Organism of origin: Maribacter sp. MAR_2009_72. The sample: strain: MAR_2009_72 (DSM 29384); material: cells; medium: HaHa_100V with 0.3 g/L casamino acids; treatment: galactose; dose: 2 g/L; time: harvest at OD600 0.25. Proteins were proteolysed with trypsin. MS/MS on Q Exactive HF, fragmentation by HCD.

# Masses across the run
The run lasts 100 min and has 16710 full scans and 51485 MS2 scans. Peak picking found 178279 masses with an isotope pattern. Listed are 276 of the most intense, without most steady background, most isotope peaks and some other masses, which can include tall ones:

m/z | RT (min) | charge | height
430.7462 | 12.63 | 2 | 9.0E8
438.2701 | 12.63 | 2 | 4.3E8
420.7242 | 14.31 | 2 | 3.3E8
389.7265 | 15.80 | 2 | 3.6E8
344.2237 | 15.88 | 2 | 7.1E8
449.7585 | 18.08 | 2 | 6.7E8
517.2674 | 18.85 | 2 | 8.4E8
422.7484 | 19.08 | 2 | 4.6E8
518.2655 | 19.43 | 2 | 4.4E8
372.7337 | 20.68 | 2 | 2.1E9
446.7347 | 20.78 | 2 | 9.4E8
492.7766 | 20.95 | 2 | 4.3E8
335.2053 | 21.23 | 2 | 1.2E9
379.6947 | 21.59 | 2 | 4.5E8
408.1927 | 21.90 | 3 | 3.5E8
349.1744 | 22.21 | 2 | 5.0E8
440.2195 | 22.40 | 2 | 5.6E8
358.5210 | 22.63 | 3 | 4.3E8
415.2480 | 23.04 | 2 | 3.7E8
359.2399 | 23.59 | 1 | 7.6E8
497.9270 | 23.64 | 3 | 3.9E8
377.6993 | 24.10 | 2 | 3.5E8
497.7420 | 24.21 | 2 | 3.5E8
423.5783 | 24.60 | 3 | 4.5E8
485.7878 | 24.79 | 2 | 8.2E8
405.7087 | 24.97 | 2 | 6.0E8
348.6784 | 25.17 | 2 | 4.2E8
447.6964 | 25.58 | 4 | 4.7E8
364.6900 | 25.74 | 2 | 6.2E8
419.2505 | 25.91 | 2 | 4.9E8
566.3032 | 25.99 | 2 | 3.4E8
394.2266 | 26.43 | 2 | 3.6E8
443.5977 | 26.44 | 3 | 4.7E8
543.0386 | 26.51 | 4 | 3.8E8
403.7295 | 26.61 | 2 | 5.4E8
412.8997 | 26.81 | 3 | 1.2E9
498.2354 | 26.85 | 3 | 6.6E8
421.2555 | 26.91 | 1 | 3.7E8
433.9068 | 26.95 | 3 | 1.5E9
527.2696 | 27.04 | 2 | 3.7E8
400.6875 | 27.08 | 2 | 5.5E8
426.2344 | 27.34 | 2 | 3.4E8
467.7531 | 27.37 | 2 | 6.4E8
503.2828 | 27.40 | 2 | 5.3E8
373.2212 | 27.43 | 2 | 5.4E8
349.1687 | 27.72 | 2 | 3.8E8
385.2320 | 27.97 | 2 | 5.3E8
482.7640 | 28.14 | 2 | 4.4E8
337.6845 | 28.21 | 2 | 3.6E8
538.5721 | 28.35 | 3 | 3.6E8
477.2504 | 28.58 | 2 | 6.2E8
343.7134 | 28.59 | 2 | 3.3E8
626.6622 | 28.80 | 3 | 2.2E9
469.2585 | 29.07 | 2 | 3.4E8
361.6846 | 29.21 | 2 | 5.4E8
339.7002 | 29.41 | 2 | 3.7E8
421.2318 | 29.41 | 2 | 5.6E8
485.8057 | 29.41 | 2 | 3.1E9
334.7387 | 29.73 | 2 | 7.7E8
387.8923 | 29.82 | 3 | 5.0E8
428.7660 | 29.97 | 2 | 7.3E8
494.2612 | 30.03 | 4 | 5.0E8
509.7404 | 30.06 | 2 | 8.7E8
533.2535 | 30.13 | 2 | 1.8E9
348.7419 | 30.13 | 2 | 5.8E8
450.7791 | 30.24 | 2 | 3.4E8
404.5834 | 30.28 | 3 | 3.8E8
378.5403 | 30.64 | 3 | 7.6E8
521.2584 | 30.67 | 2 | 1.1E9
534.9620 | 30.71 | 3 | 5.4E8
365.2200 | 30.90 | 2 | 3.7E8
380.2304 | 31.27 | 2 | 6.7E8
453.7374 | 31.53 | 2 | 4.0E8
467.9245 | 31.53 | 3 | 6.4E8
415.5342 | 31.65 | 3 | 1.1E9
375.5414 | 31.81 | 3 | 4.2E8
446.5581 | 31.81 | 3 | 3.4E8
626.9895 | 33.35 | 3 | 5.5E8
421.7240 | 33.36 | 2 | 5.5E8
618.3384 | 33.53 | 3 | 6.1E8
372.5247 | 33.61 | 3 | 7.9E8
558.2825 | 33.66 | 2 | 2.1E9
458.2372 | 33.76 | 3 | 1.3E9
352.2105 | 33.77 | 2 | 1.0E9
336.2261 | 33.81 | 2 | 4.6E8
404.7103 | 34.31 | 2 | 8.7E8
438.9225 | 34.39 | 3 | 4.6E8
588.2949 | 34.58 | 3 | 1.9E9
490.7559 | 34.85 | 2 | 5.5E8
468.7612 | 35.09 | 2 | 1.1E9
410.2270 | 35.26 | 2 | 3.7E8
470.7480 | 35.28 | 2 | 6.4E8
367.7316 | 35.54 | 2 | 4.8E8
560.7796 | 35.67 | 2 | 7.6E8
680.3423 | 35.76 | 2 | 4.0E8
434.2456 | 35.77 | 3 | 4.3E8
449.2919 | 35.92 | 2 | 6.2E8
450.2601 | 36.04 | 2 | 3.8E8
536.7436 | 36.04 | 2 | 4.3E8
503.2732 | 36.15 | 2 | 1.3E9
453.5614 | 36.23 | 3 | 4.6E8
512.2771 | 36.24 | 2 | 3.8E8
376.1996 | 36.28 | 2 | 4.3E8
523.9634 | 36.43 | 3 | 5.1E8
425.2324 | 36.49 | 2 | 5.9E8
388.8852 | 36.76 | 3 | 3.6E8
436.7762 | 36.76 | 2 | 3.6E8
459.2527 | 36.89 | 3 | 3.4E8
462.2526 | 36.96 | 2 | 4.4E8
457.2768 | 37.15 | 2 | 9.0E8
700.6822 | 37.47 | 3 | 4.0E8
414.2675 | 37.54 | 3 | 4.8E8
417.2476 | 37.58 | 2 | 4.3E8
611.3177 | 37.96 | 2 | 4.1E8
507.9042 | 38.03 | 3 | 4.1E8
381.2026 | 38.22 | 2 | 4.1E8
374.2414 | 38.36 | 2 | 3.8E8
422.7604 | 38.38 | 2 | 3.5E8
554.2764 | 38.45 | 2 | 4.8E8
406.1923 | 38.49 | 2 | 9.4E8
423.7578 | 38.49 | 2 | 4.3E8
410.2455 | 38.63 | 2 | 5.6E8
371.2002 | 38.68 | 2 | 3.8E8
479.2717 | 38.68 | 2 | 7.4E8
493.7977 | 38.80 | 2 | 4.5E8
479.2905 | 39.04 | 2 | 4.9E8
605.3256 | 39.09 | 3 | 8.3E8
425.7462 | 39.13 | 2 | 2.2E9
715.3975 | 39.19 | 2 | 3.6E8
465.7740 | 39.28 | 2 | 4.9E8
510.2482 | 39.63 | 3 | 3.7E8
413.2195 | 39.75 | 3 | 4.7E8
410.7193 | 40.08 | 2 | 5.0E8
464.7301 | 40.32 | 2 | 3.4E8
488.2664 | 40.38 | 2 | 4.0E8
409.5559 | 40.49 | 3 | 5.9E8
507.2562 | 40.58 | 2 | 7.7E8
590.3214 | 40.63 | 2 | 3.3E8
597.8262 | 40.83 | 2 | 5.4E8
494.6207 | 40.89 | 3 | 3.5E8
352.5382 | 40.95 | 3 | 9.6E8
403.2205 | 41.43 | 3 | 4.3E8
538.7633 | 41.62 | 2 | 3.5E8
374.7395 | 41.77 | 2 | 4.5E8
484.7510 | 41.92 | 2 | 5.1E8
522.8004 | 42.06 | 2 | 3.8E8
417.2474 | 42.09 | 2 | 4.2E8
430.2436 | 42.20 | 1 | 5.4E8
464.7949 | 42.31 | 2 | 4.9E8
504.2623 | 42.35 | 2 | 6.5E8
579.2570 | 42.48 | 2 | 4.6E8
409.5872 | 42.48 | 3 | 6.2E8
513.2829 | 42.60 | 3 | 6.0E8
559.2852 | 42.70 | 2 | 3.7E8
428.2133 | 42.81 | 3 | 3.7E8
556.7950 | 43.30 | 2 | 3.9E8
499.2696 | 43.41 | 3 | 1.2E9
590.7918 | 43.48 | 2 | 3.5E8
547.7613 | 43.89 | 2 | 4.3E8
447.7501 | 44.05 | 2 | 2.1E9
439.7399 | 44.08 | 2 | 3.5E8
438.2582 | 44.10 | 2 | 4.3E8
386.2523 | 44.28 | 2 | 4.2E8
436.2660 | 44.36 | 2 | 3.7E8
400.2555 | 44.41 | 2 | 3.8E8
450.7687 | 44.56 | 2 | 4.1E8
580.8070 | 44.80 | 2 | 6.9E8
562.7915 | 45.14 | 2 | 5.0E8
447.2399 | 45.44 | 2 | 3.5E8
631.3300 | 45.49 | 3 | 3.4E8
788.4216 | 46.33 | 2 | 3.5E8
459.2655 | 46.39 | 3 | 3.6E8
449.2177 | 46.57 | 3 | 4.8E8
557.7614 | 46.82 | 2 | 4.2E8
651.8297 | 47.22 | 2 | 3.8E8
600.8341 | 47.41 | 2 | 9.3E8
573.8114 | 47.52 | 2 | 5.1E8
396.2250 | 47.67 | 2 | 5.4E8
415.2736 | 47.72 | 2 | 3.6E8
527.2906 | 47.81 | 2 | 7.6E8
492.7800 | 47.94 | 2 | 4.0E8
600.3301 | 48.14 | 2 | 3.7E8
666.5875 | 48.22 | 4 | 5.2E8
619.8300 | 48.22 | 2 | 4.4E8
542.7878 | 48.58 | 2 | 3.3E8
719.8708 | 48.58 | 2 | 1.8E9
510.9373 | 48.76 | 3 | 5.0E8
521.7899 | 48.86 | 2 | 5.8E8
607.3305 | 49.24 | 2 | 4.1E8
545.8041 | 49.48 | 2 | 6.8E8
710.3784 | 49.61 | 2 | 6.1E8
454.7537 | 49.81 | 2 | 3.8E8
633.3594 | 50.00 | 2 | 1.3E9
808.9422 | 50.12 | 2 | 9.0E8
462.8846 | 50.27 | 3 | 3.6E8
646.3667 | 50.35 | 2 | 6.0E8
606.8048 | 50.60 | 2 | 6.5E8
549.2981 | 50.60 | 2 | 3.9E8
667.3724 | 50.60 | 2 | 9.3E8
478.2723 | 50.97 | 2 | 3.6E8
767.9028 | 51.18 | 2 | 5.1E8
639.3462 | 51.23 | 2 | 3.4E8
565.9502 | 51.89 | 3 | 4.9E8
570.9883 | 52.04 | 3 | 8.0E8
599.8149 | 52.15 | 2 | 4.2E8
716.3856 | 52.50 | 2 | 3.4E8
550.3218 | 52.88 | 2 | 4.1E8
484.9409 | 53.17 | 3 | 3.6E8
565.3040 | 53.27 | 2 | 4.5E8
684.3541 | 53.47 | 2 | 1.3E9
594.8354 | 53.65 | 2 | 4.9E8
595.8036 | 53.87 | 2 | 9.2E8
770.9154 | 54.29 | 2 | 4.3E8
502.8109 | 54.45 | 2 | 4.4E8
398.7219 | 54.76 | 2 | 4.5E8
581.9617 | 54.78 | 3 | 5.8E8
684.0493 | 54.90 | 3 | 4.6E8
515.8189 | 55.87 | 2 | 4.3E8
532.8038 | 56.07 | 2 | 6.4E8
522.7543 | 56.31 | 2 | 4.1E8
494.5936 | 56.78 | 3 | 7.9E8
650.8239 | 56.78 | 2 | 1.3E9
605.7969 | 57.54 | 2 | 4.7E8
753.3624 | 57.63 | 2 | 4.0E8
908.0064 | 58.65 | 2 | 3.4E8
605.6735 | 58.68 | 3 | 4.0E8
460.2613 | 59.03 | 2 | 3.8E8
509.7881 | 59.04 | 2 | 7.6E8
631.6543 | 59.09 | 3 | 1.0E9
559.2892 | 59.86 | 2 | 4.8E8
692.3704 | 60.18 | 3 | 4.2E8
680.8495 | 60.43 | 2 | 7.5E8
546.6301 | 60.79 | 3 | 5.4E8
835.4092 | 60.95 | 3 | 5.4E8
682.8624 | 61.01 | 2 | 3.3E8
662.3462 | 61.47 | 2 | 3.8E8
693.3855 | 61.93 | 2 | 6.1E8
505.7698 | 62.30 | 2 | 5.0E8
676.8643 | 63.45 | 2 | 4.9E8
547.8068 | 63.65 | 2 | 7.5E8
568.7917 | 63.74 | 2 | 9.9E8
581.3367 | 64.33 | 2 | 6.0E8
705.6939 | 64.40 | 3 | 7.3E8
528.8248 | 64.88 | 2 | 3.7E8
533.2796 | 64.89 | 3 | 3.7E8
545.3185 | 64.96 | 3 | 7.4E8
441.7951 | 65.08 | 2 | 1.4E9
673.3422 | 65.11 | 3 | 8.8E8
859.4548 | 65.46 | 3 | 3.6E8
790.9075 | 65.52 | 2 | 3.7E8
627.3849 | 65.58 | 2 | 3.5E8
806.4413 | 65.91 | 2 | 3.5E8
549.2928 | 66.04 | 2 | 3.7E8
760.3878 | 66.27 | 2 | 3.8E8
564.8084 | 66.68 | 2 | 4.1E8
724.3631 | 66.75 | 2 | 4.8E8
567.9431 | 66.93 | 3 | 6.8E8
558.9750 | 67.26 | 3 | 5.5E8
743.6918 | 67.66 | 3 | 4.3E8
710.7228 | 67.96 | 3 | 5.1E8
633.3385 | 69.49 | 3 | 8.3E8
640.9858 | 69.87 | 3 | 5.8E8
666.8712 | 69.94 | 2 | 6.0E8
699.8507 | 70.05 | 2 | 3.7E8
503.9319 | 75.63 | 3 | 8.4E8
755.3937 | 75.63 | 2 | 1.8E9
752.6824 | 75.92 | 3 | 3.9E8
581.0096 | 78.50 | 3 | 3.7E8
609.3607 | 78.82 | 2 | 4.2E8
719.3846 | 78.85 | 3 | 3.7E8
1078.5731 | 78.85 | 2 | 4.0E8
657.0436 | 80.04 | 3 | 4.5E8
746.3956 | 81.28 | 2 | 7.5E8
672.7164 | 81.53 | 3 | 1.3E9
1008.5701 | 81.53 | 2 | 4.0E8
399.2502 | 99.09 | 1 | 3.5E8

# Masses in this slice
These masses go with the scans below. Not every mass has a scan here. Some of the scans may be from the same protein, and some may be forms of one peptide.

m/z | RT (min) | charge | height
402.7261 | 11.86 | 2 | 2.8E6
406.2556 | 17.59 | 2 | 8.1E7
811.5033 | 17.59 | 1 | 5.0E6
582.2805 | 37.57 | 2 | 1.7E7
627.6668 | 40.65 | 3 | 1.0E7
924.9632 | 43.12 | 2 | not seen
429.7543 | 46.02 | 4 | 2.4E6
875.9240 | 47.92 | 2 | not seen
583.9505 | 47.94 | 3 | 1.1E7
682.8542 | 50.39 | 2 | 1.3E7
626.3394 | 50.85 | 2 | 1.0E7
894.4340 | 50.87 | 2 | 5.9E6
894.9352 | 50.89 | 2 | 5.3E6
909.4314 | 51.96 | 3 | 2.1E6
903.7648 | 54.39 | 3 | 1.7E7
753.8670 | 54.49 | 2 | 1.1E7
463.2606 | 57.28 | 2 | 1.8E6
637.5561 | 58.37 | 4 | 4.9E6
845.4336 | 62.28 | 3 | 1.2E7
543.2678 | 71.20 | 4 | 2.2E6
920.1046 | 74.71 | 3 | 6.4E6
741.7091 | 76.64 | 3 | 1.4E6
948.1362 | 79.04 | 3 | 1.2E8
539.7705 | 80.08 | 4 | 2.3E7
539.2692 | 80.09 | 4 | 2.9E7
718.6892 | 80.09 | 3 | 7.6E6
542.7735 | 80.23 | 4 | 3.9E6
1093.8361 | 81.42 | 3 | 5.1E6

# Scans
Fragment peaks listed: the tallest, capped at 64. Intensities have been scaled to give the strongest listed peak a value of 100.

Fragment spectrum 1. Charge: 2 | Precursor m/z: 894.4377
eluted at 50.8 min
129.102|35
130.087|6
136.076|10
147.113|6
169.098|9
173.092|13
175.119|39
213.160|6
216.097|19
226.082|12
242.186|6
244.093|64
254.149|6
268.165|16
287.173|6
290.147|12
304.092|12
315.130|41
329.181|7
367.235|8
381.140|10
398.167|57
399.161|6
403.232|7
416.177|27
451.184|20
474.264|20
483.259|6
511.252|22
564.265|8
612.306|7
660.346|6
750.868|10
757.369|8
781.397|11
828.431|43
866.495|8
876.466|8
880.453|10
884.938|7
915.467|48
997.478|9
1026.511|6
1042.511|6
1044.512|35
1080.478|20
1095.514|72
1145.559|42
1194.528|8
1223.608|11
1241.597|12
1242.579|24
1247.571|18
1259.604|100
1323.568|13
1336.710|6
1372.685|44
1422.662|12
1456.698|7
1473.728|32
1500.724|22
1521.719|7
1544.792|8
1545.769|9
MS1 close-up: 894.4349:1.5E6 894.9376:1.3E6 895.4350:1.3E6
Peptide call: ENATINTESPAWAIDR (0.90)
Peak annotations: {"169.10": "internal PA", "173.09": "internal AT", "175.12": "y1", "216.10": "a2", "226.08": "b2-H2O", "244.09": "b2", "290.15": "y2", "315.13": "b3", "329.18": "internal TIN", "398.17": "b4-H2O", "403.23": "y3", "416.18": "b4", "474.26": "y4", "511.25": "b5-H2O", "660.35": "y5", "828.43": "y7", "915.47": "y8", "1026.51": "y9-H2O", "1044.51": "y9", "1145.56": "y10", "1241.60": "y11-H2O", "1242.58": "y11-NH3", "1259.60": "y11", "1372.69": "y12", "1456.70": "y13-NH3", "1473.73": "y13"}
Likely co-fragmented peptide: KASPGVSYTFQSLMDR, charge 2, m/z 893.94; its peaks: b3 287.17, y8 997.48, y10 1247.57, y13 1500.72

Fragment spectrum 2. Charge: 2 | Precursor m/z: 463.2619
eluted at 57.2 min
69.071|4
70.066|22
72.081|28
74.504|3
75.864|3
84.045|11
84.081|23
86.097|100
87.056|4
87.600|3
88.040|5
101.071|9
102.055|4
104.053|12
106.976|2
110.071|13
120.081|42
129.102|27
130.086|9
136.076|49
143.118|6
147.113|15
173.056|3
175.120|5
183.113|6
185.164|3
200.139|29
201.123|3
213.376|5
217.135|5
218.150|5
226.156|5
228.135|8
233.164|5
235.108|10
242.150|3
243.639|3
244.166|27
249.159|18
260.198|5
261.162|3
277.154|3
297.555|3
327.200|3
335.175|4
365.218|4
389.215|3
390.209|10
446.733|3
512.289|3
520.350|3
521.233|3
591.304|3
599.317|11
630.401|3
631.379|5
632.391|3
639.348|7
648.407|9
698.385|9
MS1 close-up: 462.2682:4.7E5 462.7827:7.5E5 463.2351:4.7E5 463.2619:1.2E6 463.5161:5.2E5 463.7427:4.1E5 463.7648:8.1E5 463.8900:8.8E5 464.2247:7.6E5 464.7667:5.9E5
Peptide call: NIVSFFAK (0.50); alternatively NLVSFFAK (0.50)
Peak annotations, assuming the first: {"72.08": "Imm-V", "84.08": "Imm-K-NH3", "86.10": "Imm-L/I", "87.06": "a1", "120.08": "Imm-F", "129.10": "y1-H2O", "130.09": "y1-NH3", "147.11": "y1", "200.14": "a2", "201.12": "y2-NH3", "218.15": "y2", "228.14": "b2", "235.11": "internal SF", "327.20": "b3", "365.22": "y3", "512.29": "y4", "599.32": "y5", "698.39": "y6"}

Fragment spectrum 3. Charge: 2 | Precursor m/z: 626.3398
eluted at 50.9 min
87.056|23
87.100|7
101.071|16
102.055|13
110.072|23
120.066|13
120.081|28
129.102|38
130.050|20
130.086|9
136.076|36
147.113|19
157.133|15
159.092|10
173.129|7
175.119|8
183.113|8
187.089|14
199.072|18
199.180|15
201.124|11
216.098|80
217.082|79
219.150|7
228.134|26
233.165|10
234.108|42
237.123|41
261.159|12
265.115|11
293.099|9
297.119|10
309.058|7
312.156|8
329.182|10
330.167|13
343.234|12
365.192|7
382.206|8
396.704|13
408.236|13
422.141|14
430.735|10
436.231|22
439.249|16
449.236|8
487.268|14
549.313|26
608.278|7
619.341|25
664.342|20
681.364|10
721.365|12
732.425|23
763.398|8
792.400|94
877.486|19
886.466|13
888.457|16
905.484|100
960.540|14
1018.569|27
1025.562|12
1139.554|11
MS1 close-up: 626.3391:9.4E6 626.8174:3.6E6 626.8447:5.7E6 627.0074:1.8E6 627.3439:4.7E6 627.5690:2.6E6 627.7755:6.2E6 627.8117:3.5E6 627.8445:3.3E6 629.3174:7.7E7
Peptide call: AINHIDQLLNT (0.99)
Peak annotations: {"87.06": "Imm-N", "101.07": "Imm-Q", "102.06": "y1-H2O", "110.07": "Imm-H", "120.07": "y1", "157.13": "a2", "216.10": "y2-H2O", "217.08": "y2-NH3", "228.13": "internal IN", "234.11": "y2", "329.18": "y3-H2O", "330.17": "y3-NH3", "365.19": "internal INH", "396.70": "b7(2+)", "408.24": "a4", "436.23": "b4", "549.31": "b5", "664.34": "b6", "792.40": "b7", "877.49": "a8", "888.46": "b8-NH3", "905.48": "b8", "1018.57": "b9"}

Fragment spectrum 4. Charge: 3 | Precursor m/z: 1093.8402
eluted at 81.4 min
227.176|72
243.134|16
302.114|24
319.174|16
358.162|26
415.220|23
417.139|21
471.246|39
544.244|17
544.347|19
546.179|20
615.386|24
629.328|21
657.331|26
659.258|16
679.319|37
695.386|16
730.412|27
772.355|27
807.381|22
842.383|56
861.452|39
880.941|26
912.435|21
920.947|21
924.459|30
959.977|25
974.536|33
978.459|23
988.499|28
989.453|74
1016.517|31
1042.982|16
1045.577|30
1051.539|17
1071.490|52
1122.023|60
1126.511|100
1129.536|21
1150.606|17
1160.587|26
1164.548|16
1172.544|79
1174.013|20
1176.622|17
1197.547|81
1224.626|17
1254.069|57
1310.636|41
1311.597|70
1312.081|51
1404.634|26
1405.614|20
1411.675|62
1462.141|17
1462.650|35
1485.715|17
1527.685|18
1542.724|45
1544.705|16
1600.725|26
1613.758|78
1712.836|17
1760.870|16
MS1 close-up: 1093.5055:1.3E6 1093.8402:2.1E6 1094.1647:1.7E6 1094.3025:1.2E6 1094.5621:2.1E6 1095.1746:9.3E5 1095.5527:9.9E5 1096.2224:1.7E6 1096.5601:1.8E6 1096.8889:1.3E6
Peptide call: ILEDW(+15.99)DYTTGEDQVAITLAHFYGTAMGSR as its M+3 isotope (0.50)
Peak annotations: {"227.18": "b2", "319.17": "y3", "358.16": "internal LED", "471.25": "b4", "679.32": "y7", "842.38": "y8", "989.45": "y9", "1126.51": "y10", "1197.55": "y11", "1310.64": "y12", "1411.68": "y13"}

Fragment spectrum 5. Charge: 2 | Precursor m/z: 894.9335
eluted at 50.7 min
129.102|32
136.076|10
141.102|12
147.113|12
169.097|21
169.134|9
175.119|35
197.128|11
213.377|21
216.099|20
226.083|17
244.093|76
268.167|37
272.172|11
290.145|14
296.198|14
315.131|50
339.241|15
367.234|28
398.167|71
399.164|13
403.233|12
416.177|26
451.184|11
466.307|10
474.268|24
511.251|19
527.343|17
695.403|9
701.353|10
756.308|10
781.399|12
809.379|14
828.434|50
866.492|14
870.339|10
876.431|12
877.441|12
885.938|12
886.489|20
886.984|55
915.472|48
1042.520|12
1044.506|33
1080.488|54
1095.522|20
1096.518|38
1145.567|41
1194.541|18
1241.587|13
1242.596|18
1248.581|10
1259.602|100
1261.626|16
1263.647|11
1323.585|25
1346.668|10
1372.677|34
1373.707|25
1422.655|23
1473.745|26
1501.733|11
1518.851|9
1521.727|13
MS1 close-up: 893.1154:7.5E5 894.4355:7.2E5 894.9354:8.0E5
Peptide call: ENATINTESPAWAIDR as its M+1 isotope (0.99)
Peak annotations: {"141.10": "internal PA-CO", "169.10": "internal PA", "175.12": "y1", "216.10": "a2", "226.08": "b2-H2O", "244.09": "b2", "290.15": "y2", "315.13": "b3", "398.17": "b4-H2O", "403.23": "y3", "416.18": "b4", "474.27": "y4", "511.25": "b5-H2O", "828.43": "y7", "915.47": "y8", "1044.51": "y9", "1145.57": "y10", "1241.59": "y11-H2O", "1242.60": "y11-NH3", "1259.60": "y11", "1372.68": "y12", "1473.75": "y13"}

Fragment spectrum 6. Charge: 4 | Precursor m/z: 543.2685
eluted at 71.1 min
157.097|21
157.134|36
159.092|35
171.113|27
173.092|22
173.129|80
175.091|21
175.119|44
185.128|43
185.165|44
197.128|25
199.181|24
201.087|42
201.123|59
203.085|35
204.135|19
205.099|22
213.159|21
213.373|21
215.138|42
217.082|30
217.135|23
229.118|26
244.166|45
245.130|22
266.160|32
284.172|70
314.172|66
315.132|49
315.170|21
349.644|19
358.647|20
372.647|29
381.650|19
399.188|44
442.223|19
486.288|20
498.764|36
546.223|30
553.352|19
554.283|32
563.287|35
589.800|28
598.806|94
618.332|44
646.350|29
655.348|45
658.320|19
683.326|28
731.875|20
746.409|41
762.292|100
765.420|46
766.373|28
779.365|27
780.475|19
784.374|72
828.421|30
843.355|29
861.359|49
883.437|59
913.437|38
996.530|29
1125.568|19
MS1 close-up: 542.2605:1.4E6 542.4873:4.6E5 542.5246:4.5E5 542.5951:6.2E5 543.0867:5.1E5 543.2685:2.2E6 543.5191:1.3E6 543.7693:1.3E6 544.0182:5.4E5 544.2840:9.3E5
Peptide call: TPEAM(+15.99)TDVIAEIVTHFDHK (0.99)
Peak annotations: {"157.13": "internal IA-CO", "171.11": "a2", "173.09": "internal EA-CO", "173.13": "internal VT-CO", "185.13": "internal IA", "185.17": "internal VI-CO", "201.09": "internal EA", "201.12": "internal VT", "213.16": "internal VI", "217.08": "internal TD", "266.16": "y2-H2O", "284.17": "y2", "314.17": "internal IAE", "399.19": "b4", "442.22": "y7(2+)", "498.76": "y8(2+)", "546.22": "b5", "554.28": "y9-H2O(2+)", "563.29": "y9(2+)", "589.80": "y10-H2O(2+)", "598.81": "y10(2+)", "646.35": "y11-H2O(2+)", "655.35": "y11(2+)", "683.33": "y5", "762.29": "b7", "784.37": "y6", "843.36": "b8-H2O", "861.36": "b8", "883.44": "y7", "913.44": "y16-NH3(2+)", "996.53": "y8", "1125.57": "y9"}

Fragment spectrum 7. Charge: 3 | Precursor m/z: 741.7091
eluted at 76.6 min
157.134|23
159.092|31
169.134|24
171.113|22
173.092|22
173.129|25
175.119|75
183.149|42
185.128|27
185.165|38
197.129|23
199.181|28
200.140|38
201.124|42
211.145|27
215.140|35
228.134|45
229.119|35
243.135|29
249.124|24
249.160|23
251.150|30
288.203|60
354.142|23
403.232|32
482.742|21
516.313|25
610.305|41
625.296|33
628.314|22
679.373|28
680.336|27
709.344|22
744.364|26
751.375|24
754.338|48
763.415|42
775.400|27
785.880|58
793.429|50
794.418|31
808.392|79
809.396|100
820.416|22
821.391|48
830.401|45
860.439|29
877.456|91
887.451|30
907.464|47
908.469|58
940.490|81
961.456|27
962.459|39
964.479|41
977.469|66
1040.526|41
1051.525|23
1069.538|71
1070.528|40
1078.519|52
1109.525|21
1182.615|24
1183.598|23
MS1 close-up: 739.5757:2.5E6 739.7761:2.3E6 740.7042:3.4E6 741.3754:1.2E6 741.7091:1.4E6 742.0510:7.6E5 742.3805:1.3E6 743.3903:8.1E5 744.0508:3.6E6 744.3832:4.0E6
Peptide call: LHMVEPLGYLEFNYLVER as its M+1 isotope (0.70)
Peak annotations: {"175.12": "y1", "251.15": "b2", "403.23": "y3", "516.31": "y4", "610.31": "b5", "679.37": "y5", "775.40": "y6-H2O", "793.43": "y6", "877.46": "b8", "940.49": "y7", "1040.53": "b9", "1051.53": "y8-H2O", "1069.54": "y8", "1182.62": "y9"}

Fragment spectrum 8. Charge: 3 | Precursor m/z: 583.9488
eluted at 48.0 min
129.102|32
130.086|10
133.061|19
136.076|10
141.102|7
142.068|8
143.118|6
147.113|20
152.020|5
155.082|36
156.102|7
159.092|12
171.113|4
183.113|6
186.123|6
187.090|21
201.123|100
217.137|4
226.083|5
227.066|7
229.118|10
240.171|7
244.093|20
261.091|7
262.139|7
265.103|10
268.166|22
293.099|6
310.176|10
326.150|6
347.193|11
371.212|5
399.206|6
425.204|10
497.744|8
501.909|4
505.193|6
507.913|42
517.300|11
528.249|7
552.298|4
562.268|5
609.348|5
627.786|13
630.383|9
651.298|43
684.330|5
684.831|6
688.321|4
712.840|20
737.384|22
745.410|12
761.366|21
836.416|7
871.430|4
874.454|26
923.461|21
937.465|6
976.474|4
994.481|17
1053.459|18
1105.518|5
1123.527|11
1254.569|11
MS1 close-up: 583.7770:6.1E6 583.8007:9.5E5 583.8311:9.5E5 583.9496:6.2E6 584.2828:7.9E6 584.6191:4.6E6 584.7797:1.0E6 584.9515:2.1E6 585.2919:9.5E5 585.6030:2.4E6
Peptide call: DIPGIMEGTGKPEYDK (0.99)
Peak annotations: {"129.10": "y1-H2O", "130.09": "y1-NH3", "136.08": "Imm-Y", "143.12": "internal GI-CO", "147.11": "y1", "155.08": "internal PG", "171.11": "internal GI", "186.12": "internal GK", "201.12": "a2", "229.12": "b2", "261.09": "internal ME", "262.14": "y2", "268.17": "internal IPG", "326.15": "y5(2+)", "399.21": "internal PGIM", "425.20": "y3", "497.74": "y9(2+)", "505.19": "internal PEYD", "507.91": "y14(3+)", "528.25": "internal PGIME", "562.27": "y10(2+)", "627.79": "y11(2+)", "651.30": "y5", "684.33": "y12(2+)", "684.83": "y12(2+)+i", "712.84": "y13(2+)", "761.37": "y14(2+)", "836.42": "y7", "937.47": "y8", "976.47": "y9-H2O", "994.48": "y9", "1105.52": "y10-H2O", "1123.53": "y10", "1254.57": "y11"}

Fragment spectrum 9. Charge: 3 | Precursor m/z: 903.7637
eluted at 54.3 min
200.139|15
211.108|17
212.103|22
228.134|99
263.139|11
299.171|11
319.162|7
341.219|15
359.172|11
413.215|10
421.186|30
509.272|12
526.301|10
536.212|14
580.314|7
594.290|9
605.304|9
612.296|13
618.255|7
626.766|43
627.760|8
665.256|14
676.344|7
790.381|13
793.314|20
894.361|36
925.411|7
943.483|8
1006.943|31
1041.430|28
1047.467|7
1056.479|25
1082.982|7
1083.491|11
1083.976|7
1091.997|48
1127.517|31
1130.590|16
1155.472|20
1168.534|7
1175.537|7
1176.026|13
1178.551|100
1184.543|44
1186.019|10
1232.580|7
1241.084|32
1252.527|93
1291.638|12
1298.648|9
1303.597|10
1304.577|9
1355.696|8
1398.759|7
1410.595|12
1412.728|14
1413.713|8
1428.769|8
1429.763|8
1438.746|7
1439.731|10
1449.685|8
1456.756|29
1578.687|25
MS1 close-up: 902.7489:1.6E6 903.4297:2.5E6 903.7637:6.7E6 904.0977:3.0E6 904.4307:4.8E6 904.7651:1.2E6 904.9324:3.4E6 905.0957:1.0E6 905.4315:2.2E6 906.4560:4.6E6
Peptide call: LNLNAAVYRDPAGTPNFTQEDMDR as its M+1 isotope (0.99)
Peak annotations: {"200.14": "a2", "211.11": "b2-NH3", "212.10": "internal PN", "228.13": "b2", "263.14": "internal VY", "299.17": "internal LNA", "341.22": "b3", "359.17": "internal PNF", "413.22": "internal NLNA", "421.19": "y3", "509.27": "b5-NH3", "526.30": "b5", "536.21": "y4", "580.31": "b6-NH3", "618.26": "y10-NH3(2+)", "626.77": "y10(2+)", "665.26": "y5", "793.31": "y6", "894.36": "y7", "925.41": "y16(2+)", "1006.94": "y17(2+)", "1041.43": "y8", "1047.47": "y18-H2O(2+)", "1056.48": "y18(2+)", "1082.98": "y19-H2O(2+)", "1083.49": "y19-NH3(2+)", "1092.00": "y19(2+)", "1127.52": "y20(2+)", "1130.59": "b10", "1155.47": "y9", "1175.54": "y21-H2O(2+)", "1176.03": "y21-NH3(2+)", "1184.54": "y21(2+)", "1241.08": "y22(2+)", "1252.53": "y10", "1355.70": "b13", "1410.60": "y12", "1428.77": "a14", "1429.76": "a14+i", "1438.75": "b14-H2O", "1439.73": "b14-NH3", "1456.76": "b14", "1578.69": "y14"}

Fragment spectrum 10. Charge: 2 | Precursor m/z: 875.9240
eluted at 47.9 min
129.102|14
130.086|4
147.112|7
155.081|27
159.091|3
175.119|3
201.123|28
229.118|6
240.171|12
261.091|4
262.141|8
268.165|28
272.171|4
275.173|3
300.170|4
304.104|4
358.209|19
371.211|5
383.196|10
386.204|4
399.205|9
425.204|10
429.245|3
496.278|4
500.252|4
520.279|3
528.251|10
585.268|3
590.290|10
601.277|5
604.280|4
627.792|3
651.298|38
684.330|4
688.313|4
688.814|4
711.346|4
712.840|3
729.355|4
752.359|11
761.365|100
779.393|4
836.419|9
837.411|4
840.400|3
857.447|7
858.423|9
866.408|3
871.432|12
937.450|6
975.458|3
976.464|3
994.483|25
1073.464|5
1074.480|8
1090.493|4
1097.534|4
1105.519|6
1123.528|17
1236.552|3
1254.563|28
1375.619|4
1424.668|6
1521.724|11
Peptide call: DIPGIMEGTGKPEYDK as its M+1 isotope (0.99)
Peak annotations: {"129.10": "y1-H2O", "130.09": "y1-NH3", "147.11": "y1", "155.08": "internal PG", "201.12": "a2", "229.12": "b2", "261.09": "internal ME", "262.14": "y2", "268.17": "internal IPG", "383.20": "b4", "399.21": "internal PGIM", "425.20": "y3", "496.28": "b5", "528.25": "internal PGIME", "585.27": "internal PGIMEG", "590.29": "b12-NH3(2+)", "627.79": "y11(2+)", "651.30": "y5", "684.33": "y12(2+)", "712.84": "y13(2+)", "752.36": "y14-H2O(2+)", "761.37": "y14(2+)", "779.39": "y6", "836.42": "y7", "866.41": "p-H2O(2+)", "976.46": "y9-H2O", "994.48": "y9", "1105.52": "y10-H2O", "1123.53": "y10", "1236.55": "y11-H2O", "1254.56": "y11", "1424.67": "y13", "1521.72": "y14"}

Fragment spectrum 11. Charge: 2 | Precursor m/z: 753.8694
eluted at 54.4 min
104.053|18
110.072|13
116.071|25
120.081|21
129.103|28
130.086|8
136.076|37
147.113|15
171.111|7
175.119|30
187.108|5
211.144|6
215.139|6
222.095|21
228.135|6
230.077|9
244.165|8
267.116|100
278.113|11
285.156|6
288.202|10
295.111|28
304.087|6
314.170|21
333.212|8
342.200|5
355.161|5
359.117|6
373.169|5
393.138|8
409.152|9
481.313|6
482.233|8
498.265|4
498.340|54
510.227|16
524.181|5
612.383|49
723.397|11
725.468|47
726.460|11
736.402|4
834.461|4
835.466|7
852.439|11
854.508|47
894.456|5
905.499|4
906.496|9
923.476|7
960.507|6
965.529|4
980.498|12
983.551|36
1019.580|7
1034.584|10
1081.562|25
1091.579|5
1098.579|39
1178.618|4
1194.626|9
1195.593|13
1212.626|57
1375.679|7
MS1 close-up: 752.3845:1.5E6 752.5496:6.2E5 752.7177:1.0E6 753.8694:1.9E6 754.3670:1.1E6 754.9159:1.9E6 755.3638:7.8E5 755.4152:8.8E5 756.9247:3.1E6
Peptide call: MYNDEELNPILR (0.99)
Peak annotations: {"104.05": "Imm-M", "136.08": "Imm-Y", "175.12": "y1", "211.14": "internal PI", "228.14": "internal LN", "230.08": "internal ND", "267.12": "a2", "278.11": "internal YN", "288.20": "y2", "295.11": "b2", "359.12": "internal NDE", "393.14": "internal YND", "409.15": "b3", "481.31": "y4-NH3", "498.34": "y4", "524.18": "b4", "612.38": "y5", "725.47": "y6", "854.51": "y7", "983.55": "y8", "1098.58": "y9", "1195.59": "y10-NH3", "1212.63": "y10", "1375.68": "y11"}

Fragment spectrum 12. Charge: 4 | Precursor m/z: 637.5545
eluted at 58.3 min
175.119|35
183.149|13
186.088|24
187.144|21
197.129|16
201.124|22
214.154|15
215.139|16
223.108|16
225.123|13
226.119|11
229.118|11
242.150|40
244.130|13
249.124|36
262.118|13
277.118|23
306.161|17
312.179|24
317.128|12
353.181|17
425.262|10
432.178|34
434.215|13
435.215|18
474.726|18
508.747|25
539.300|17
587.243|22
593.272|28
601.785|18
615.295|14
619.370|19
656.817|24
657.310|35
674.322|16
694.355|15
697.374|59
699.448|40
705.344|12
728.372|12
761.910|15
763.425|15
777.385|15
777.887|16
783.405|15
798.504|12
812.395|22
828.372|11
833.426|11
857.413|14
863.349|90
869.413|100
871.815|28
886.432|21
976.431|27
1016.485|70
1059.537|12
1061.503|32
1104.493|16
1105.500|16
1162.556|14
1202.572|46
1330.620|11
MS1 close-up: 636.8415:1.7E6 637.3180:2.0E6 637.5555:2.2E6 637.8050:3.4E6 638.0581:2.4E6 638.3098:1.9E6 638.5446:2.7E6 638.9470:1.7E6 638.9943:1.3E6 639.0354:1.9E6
Peptide call: FEDKGGNDIQLQWFGDGTNLHR (0.99)
Peak annotations: {"175.12": "y1", "201.12": "internal DI-CO", "214.15": "internal IQ-CO", "229.12": "internal DI", "242.15": "internal IQ", "244.13": "internal DK", "249.12": "a2", "277.12": "b2", "312.18": "y2", "425.26": "y3", "432.18": "b8(2+)", "435.22": "y8(2+)", "508.75": "y9(2+)", "539.30": "y4", "593.27": "y10-NH3(2+)", "601.79": "y10(2+)", "656.82": "y11-H2O(2+)", "657.31": "y11-NH3(2+)", "697.37": "y6", "777.39": "y13-H2O(2+)", "777.89": "y13-NH3(2+)", "812.40": "y7", "863.35": "b8", "869.41": "y8", "976.43": "b9", "1016.49": "y9", "1104.49": "b10", "1105.50": "b10+i", "1202.57": "y10", "1330.62": "y11"}

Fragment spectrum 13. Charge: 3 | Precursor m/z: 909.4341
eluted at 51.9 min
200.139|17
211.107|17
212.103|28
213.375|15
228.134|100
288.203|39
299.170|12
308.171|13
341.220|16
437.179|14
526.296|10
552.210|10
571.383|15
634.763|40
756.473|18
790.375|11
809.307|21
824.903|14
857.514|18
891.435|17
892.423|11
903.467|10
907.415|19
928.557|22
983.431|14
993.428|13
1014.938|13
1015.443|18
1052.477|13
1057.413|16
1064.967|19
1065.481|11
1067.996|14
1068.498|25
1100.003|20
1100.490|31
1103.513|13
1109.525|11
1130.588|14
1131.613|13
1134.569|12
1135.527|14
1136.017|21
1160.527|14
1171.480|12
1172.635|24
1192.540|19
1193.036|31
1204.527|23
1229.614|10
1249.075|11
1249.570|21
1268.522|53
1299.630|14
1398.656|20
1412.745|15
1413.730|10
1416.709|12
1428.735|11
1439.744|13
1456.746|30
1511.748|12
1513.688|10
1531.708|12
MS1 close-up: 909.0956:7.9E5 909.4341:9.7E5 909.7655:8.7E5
Peptide call: LNLNAAVYRDPAGTPNFTQEDM(+15.99)DR as its M+2 isotope (0.99)
Peak annotations: {"200.14": "a2", "211.11": "b2-NH3", "212.10": "internal PN", "228.13": "b2", "299.17": "internal LNA", "341.22": "b3", "437.18": "y3", "526.30": "b5", "552.21": "y4", "634.76": "y10(2+)", "809.31": "y6", "993.43": "y8-CH4SO", "1014.94": "y17(2+)", "1015.44": "y17(2+)+i", "1057.41": "y8", "1068.00": "y19-CH4SO(2+)", "1068.50": "y19-CH4SO(2+)+i", "1100.00": "y19(2+)", "1103.51": "y20-CH4SO(2+)", "1130.59": "b10", "1135.53": "y20(2+)", "1136.02": "b21-NH3(2+)", "1160.53": "y21-CH4SO(2+)", "1171.48": "y9", "1192.54": "y21(2+)", "1193.04": "y21(2+)+i", "1204.53": "y10-CH4SO", "1249.08": "y22(2+)", "1249.57": "y22(2+)+i", "1268.52": "y10", "1439.74": "b14-NH3", "1456.75": "b14"}

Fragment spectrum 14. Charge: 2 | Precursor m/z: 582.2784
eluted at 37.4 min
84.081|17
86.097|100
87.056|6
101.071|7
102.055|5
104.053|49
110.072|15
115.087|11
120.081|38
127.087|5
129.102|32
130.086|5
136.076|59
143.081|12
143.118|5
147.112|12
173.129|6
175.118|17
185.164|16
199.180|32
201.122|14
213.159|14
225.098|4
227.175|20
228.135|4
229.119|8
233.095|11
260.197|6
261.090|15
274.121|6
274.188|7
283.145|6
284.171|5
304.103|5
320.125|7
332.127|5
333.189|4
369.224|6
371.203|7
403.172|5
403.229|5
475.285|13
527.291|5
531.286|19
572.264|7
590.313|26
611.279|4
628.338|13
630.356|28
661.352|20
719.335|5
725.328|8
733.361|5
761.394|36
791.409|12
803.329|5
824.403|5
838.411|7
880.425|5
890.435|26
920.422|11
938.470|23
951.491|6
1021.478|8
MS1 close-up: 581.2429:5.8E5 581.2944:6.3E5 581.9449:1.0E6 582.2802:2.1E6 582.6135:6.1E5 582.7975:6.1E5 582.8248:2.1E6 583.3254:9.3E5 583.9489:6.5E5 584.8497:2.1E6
Peptide call: AAMEMVQEVR (0.99)
Peak annotations: {"101.07": "Imm-Q", "102.06": "Imm-E", "104.05": "Imm-M", "115.09": "a2", "143.08": "b2", "175.12": "y1", "274.12": "b3", "274.19": "y2", "332.13": "internal AME", "403.23": "y3", "531.29": "y4", "630.36": "y5", "761.39": "y6", "890.44": "y7", "1021.48": "y8"}
Likely co-fragmented peptide: ILFYTGVSHK, charge 2, m/z 582.82; its peaks: y1 147.11, b2 227.18, y2 284.17, y3 371.20, y5 527.29, y6 628.34, y8 938.47

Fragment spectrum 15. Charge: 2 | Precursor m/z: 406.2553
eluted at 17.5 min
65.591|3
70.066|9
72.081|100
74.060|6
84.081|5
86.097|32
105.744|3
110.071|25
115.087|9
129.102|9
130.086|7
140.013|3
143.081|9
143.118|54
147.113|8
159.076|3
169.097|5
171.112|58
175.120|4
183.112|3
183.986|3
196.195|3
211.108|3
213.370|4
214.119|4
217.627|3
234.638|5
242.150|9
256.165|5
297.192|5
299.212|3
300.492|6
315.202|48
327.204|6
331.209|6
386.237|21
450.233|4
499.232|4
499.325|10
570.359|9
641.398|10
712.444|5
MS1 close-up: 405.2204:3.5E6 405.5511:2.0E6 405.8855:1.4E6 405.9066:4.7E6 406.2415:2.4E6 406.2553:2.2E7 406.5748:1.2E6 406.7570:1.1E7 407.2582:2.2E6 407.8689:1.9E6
Peptide call: VAAAIAPAK (0.99)
Peak annotations: {"70.07": "Imm-P", "72.08": "Imm-V", "84.08": "Imm-K-NH3", "86.10": "Imm-L/I", "115.09": "internal AA-CO", "129.10": "y1-H2O", "130.09": "y1-NH3", "143.08": "internal AA", "143.12": "a2", "147.11": "y1", "169.10": "internal AP", "171.11": "b2", "214.12": "internal AAA", "242.15": "b3", "256.17": "internal AAI", "297.19": "y3-H2O", "315.20": "y3", "327.20": "internal AAAI", "386.24": "y4", "499.33": "y5", "570.36": "y6", "641.40": "y7"}

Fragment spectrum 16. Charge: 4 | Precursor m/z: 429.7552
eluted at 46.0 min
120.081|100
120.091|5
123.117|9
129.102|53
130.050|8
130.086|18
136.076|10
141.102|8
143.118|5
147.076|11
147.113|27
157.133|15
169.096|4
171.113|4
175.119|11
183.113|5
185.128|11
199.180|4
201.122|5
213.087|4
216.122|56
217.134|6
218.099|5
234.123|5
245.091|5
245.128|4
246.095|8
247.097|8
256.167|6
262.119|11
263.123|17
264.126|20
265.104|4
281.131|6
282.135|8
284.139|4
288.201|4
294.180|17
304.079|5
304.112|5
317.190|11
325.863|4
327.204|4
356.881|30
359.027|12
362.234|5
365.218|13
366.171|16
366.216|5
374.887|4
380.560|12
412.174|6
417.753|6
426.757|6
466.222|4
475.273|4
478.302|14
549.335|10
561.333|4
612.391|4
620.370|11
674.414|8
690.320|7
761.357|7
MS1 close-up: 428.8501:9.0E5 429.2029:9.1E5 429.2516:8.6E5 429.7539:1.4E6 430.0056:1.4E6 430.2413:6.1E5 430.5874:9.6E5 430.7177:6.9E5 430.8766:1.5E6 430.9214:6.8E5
Peptide call: RKPNVKEPFAALAFK (0.99)
Peak annotations: {"120.08": "Imm-F", "129.10": "y1-H2O", "130.09": "y1-NH3", "147.11": "y1", "183.11": "y3(2+)", "256.17": "internal AAL", "294.18": "y2", "317.19": "b8(3+)", "327.20": "internal AALA", "362.23": "b6(2+)", "365.22": "y3", "366.22": "b9(3+)", "417.75": "b7-H2O(2+)", "426.76": "b7(2+)", "478.30": "y4", "549.34": "y5", "620.37": "y6"}

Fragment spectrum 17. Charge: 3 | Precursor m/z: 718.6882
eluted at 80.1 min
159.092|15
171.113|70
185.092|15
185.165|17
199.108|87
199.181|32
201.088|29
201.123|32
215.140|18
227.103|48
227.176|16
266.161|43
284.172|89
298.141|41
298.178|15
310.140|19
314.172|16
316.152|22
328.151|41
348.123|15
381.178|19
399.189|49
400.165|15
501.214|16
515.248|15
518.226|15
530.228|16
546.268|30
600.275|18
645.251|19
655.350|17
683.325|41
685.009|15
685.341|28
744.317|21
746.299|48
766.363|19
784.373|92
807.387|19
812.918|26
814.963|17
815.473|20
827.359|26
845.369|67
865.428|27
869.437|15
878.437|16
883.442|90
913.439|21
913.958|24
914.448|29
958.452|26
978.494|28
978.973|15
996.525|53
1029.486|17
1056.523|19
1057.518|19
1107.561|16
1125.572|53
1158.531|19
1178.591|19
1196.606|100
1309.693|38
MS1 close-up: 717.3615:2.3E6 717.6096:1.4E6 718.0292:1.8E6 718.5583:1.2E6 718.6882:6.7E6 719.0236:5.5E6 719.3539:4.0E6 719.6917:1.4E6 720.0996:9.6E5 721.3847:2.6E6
Against scan 6, this peptide measures about 16.00 Da lighter. Shared peaks include that scan's b4, y2, y5, y6, y7, y8, y9 and y11(2+). Moved by the same mass: that scan's b5 to 530.23, b7 to 746.30, b8 to 845.37.
Peptide call: TPEAMTDVIAEIVTHFDHK (0.99)
Peak annotations: {"171.11": "a2", "199.11": "b2", "201.09": "internal EA", "201.12": "internal VT", "227.10": "internal PE", "266.16": "y2-H2O", "284.17": "y2", "298.14": "internal PEA", "310.14": "b3-H2O", "314.17": "internal IAE", "316.15": "internal TDV", "328.15": "b3", "348.12": "internal MTD", "381.18": "b4-H2O", "399.19": "b4", "400.17": "internal HFD", "530.23": "b5", "546.27": "y4", "645.25": "internal PEAMTD", "655.35": "y11(2+)", "683.33": "y5", "685.01": "y18(3+)", "685.34": "y18(3+)+i", "746.30": "b7", "766.36": "y6-H2O", "784.37": "y6", "812.92": "y14(2+)", "827.36": "b8-H2O", "845.37": "b8", "865.43": "y7-H2O", "869.44": "b16-H2O(2+)", "878.44": "b16(2+)", "883.44": "y7", "913.96": "y16(2+)", "958.45": "b9", "996.53": "y8", "1029.49": "b10", "1107.56": "y9-H2O", "1125.57": "y9", "1158.53": "b11", "1178.59": "y10-H2O", "1196.61": "y10", "1309.69": "y11"}

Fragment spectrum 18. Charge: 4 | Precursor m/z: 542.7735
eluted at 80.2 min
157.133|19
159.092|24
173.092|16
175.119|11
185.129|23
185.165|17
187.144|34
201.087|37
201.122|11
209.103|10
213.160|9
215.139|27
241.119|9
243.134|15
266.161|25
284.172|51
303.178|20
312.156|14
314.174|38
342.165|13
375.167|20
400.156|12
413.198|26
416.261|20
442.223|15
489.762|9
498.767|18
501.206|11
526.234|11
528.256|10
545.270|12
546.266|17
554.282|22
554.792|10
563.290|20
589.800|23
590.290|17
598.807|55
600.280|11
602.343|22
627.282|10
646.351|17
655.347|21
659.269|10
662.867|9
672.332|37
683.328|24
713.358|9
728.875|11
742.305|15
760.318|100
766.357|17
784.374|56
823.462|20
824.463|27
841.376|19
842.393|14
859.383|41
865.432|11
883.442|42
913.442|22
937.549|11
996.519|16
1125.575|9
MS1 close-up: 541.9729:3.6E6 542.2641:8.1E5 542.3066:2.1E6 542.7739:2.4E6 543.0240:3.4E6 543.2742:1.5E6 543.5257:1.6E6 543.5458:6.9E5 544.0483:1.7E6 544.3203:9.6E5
Relative to scan 17, this peptide measures about 14.02 Da heavier. Shared peaks include scan 17's y2, y4, y5, y6, y7, y8, y9 and y11(2+). Moved by the same mass: scan 17's b3 to 342.17, b7 to 760.32, b8 to 859.38.
Peptide call: TPE(+14.02)AMTDVIAEIVTHFDHK (0.85)
Peak annotations: {"157.13": "internal IA-CO", "173.09": "internal AE-CO", "185.13": "internal IA", "185.17": "internal VI-CO", "201.09": "internal AE", "201.12": "internal VT", "213.16": "internal VI", "215.14": "internal EI-CO", "241.12": "internal PE(+14.02)", "243.13": "internal EI", "266.16": "y2-H2O", "284.17": "y2", "312.16": "internal PE(+14.02)A", "314.17": "a3", "342.17": "b3", "413.20": "b4", "442.22": "y7(2+)", "489.76": "y8-H2O(2+)", "498.77": "y8(2+)", "501.21": "internal THFD", "526.23": "b5-H2O", "528.26": "y4-H2O", "546.27": "y4", "554.28": "y9-H2O(2+)", "563.29": "y9(2+)", "589.80": "y10-H2O(2+)", "590.29": "y10-NH3(2+)", "598.81": "y10(2+)", "627.28": "b6-H2O", "646.35": "y11-H2O(2+)", "655.35": "y11(2+)", "659.27": "internal PE(+14.02)AMTD", "683.33": "y5", "742.31": "b7-H2O", "760.32": "b7", "766.36": "y6-H2O", "784.37": "y6", "841.38": "b8-H2O", "859.38": "b8", "865.43": "y7-H2O", "883.44": "y7", "996.52": "y8", "1125.58": "y9"}

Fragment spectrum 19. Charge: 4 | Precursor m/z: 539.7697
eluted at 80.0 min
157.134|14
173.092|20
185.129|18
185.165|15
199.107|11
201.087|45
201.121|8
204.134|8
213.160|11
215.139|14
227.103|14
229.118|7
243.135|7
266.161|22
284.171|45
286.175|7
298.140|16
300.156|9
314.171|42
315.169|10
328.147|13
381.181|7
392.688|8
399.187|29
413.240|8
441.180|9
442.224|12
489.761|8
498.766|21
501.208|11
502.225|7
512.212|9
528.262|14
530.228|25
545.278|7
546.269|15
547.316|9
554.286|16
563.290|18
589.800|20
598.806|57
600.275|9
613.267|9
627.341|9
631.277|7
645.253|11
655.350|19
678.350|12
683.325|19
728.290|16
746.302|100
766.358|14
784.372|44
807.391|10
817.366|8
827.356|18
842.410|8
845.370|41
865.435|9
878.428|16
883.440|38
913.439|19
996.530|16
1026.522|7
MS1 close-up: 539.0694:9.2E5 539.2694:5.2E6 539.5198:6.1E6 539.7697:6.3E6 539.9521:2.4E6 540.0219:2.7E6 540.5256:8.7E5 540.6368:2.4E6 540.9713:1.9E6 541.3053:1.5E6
Peptide call: TPEAMTDVIAEIVTHFDHK as its M+2 isotope (0.98)
Peak annotations: {"157.13": "internal IA-CO", "173.09": "internal EA-CO", "185.13": "internal IA", "185.17": "internal VI-CO", "199.11": "b2", "201.09": "internal EA", "213.16": "internal VI", "215.14": "internal EI-CO", "227.10": "internal PE", "243.14": "internal EI", "266.16": "y2-H2O", "284.17": "y2", "298.14": "internal PEA", "300.16": "a3", "314.17": "internal IAE", "328.15": "b3", "392.69": "y6(2+)", "399.19": "b4", "413.24": "internal VIAE", "442.22": "y7(2+)", "489.76": "y8-H2O(2+)", "498.77": "y8(2+)", "501.21": "internal THFD", "512.21": "b5-H2O", "528.26": "y4-H2O", "530.23": "b5", "546.27": "y4", "554.29": "y9-H2O(2+)", "563.29": "y9(2+)", "589.80": "y10-H2O(2+)", "598.81": "y10(2+)", "613.27": "b6-H2O", "631.28": "b6", "645.25": "internal PEAMTD", "655.35": "y11(2+)", "683.33": "y5", "728.29": "b7-H2O", "746.30": "b7", "766.36": "y6-H2O", "784.37": "y6", "827.36": "b8-H2O", "845.37": "b8", "865.44": "y7-H2O", "878.43": "b16(2+)", "883.44": "y7", "996.53": "y8"}

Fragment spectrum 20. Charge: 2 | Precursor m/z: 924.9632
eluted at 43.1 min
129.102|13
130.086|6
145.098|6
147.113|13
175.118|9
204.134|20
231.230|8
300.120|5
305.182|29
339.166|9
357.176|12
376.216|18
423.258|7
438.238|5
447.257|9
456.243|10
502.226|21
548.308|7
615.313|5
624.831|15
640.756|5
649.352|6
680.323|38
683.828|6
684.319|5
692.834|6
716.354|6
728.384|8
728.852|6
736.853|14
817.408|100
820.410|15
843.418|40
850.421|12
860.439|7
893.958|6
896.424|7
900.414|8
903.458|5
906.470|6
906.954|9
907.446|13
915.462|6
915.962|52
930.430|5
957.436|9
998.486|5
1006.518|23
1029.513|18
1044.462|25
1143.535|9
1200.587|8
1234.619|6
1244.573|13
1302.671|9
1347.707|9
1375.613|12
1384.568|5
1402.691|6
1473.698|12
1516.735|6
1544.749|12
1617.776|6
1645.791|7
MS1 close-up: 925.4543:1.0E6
Peptide call: ERTDILDSVGNTTAATGK (0.90)
Peak annotations: {"129.10": "y1-H2O", "130.09": "y1-NH3", "147.11": "y1", "204.13": "y2", "305.18": "y3", "376.22": "y4", "447.26": "y5", "502.23": "b4", "548.31": "y6", "615.31": "b5", "649.35": "y7", "692.83": "b13-H2O(2+)", "728.38": "b6", "728.85": "b14-NH3(2+)", "820.41": "y9", "843.42": "b7", "860.44": "y17(2+)", "915.96": "p-H2O(2+)", "1006.52": "y11", "1029.51": "b9", "1200.59": "b11", "1234.62": "y13", "1347.71": "y14", "1402.69": "b13", "1473.70": "b14", "1544.75": "b15", "1645.79": "b16"}

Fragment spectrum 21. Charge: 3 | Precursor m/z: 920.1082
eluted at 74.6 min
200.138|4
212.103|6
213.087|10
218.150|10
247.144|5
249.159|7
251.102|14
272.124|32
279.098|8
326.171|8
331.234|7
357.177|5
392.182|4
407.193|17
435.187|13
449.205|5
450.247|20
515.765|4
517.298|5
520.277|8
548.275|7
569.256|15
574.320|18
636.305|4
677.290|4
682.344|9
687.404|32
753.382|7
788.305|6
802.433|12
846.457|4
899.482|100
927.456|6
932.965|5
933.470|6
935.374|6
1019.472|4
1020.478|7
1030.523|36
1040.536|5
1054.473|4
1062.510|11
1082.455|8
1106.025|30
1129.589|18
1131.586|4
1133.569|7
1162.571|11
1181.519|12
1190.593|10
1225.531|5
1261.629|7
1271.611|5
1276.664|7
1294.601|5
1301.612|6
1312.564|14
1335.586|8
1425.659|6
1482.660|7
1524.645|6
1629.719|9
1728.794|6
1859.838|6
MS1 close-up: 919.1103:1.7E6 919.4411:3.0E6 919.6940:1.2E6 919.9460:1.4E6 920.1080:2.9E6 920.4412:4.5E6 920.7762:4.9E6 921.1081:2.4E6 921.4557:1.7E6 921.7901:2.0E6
Peptide call: GVDYISGEQDRDFFVMPDIGGEIAK (0.99)
Peak annotations: {"200.14": "y2-H2O", "213.09": "internal PD", "218.15": "y2", "247.14": "internal FV", "251.10": "internal DY-CO", "272.12": "b3", "279.10": "internal DY", "326.17": "internal PDI", "331.23": "y3", "357.18": "internal IGGE", "392.18": "internal DYI", "407.19": "a4", "435.19": "b4", "450.25": "y9(2+)", "515.77": "y10(2+)", "517.30": "y5", "520.28": "a5", "548.28": "b5", "569.26": "internal PDIGGE", "574.32": "y6", "687.40": "y7", "802.43": "y8", "899.48": "y9", "1030.52": "y10", "1062.51": "y19(2+)", "1106.03": "y20(2+)", "1129.59": "y11", "1162.57": "y21(2+)", "1276.66": "y12", "1301.61": "y23(2+)", "1335.59": "b12", "1482.66": "b13", "1629.72": "b14", "1728.79": "b15", "1859.84": "b16"}

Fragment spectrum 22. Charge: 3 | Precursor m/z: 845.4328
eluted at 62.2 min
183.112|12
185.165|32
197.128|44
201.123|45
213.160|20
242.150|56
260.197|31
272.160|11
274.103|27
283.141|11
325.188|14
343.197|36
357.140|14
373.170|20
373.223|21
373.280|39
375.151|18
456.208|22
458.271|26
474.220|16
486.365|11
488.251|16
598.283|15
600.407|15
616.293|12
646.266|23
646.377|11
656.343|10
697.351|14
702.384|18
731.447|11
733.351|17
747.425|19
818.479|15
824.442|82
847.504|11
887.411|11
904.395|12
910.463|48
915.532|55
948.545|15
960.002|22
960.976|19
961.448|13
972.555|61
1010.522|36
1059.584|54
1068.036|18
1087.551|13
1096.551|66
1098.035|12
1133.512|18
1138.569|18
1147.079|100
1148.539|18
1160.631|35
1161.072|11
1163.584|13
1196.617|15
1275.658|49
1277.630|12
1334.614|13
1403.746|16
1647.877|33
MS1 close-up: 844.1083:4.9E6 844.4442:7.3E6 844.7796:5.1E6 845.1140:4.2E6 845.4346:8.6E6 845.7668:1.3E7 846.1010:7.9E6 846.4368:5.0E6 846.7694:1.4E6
Peptide call: AAVTGDTVGDPFKDTSGPSMNILIK (0.99)
Peak annotations: {"183.11": "internal VT-H2O", "201.12": "internal VT", "242.15": "b3", "260.20": "y2", "272.16": "internal AVT", "274.10": "internal TGD", "325.19": "b4-H2O", "343.20": "b4", "373.17": "internal VTGD", "373.22": "internal PFK", "373.28": "y3", "375.15": "internal TGDT", "458.27": "y8(2+)", "486.37": "y4", "488.25": "internal DPFK", "598.28": "b7-H2O", "600.41": "y5", "616.29": "b7", "656.34": "internal PSMNIL", "697.35": "b8-H2O", "702.38": "y13(2+)", "731.45": "y6", "818.48": "y7", "824.44": "y15(2+)", "887.41": "b10", "910.46": "y17(2+)", "915.53": "y8", "960.00": "y18(2+)", "972.56": "y9", "1010.52": "y19(2+)", "1059.58": "y10", "1068.04": "y20(2+)", "1087.55": "y21-H2O(2+)", "1096.55": "y21(2+)", "1138.57": "y22-NH3(2+)", "1147.08": "y22(2+)", "1160.63": "y11", "1196.62": "y23(2+)", "1275.66": "y12", "1403.75": "y13", "1647.88": "y15"}

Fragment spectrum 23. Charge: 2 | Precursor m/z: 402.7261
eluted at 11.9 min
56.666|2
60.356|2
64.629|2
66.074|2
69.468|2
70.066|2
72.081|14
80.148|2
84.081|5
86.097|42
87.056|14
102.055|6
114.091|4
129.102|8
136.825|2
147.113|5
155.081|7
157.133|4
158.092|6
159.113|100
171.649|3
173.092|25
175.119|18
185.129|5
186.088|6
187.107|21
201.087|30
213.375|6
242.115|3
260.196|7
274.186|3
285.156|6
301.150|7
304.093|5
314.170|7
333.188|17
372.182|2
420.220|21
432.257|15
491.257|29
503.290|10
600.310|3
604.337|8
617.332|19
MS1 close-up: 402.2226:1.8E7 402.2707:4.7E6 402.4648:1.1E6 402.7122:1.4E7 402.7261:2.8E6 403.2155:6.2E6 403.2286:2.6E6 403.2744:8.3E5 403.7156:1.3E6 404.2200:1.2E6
Peptide call: SVNAVASR as its M+1 isotope (0.75)
Peak annotations: {"72.08": "Imm-V", "87.06": "Imm-N", "158.09": "y1-NH3", "159.11": "a2", "175.12": "y1", "186.09": "internal NA", "187.11": "b2", "285.16": "internal VNA", "301.15": "b3", "333.19": "y3", "372.18": "b4", "432.26": "y4", "503.29": "y5", "600.31": "y6-NH3", "617.33": "y6"}

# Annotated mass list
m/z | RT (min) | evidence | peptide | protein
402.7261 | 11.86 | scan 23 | SVNAVASR as its M+1 isotope (uncertain) | rplT, if the peptide is right
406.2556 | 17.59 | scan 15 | VAAAIAPAK | -
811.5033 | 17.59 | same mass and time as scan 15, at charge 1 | VAAAIAPAK | -
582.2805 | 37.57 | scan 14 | AAMEMVQEVR | a variant or close relative of hppA
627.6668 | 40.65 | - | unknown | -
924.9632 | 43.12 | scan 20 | ERTDILDSVGNTTAATGK | hppA
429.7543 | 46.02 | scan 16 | RKPNVKEPFAALAFK | -
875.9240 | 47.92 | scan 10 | DIPGIMEGTGKPEYDK as its M+1 isotope | hppA
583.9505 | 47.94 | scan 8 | DIPGIMEGTGKPEYDK | hppA
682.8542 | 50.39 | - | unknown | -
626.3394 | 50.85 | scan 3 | AINHIDQLLNT | -
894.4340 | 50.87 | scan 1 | ENATINTESPAWAIDR | DUF4254 domain-containing protein (A0ABU7IQE2)
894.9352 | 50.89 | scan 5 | ENATINTESPAWAIDR as its M+1 isotope | DUF4254 domain-containing protein (A0ABU7IQE2)
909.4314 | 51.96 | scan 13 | LNLNAAVYRDPAGTPNFTQEDM(+15.99)DR as its M+2 isotope | -
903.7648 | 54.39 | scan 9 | LNLNAAVYRDPAGTPNFTQEDMDR as its M+1 isotope | -
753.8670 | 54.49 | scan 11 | MYNDEELNPILR | DUF4254 domain-containing protein (A0ABU7IQE2)
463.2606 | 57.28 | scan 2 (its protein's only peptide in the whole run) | NIVSFFAK (I or L uncertain) | Predicted transcriptional regulator (A0ABY0UMI6) (rests on one peptide)
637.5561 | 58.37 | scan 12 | FEDKGGNDIQLQWFGDGTNLHR | -
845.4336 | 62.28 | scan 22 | AAVTGDTVGDPFKDTSGPSMNILIK | hppA
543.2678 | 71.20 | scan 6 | TPEAM(+15.99)TDVIAEIVTHFDHK | -
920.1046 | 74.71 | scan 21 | GVDYISGEQDRDFFVMPDIGGEIAK | -
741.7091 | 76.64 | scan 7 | LHMVEPLGYLEFNYLVER as its M+1 isotope (uncertain) | -
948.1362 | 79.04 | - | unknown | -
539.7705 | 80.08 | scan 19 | TPEAMTDVIAEIVTHFDHK as its M+2 isotope | -
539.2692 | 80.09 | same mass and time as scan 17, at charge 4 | TPEAMTDVIAEIVTHFDHK | -
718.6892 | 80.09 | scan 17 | TPEAMTDVIAEIVTHFDHK | -
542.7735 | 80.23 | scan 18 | TPE(+14.02)AMTDVIAEIVTHFDHK | -
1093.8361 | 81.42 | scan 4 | ILEDW(+15.99)DYTTGEDQVAITLAHFYGTAMGSR as its M+3 isotope (uncertain) | -

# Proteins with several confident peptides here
- Scans 1, 5 and 11: 2 peptides of DUF4254 domain-containing protein (V1I91_03780, A0ABU7IQE2, Maribacter cobaltidurans). These scans cover residues 103-118 and 186-197 of its 200 residues.
- Scans 8, 10, 14, 20 and 22: 4 peptides of Putative K(+)-stimulated pyrophosphate-energized sodium pump (hppA, A0ABY0U004, Maribacter dokdonensis) or of its close relatives.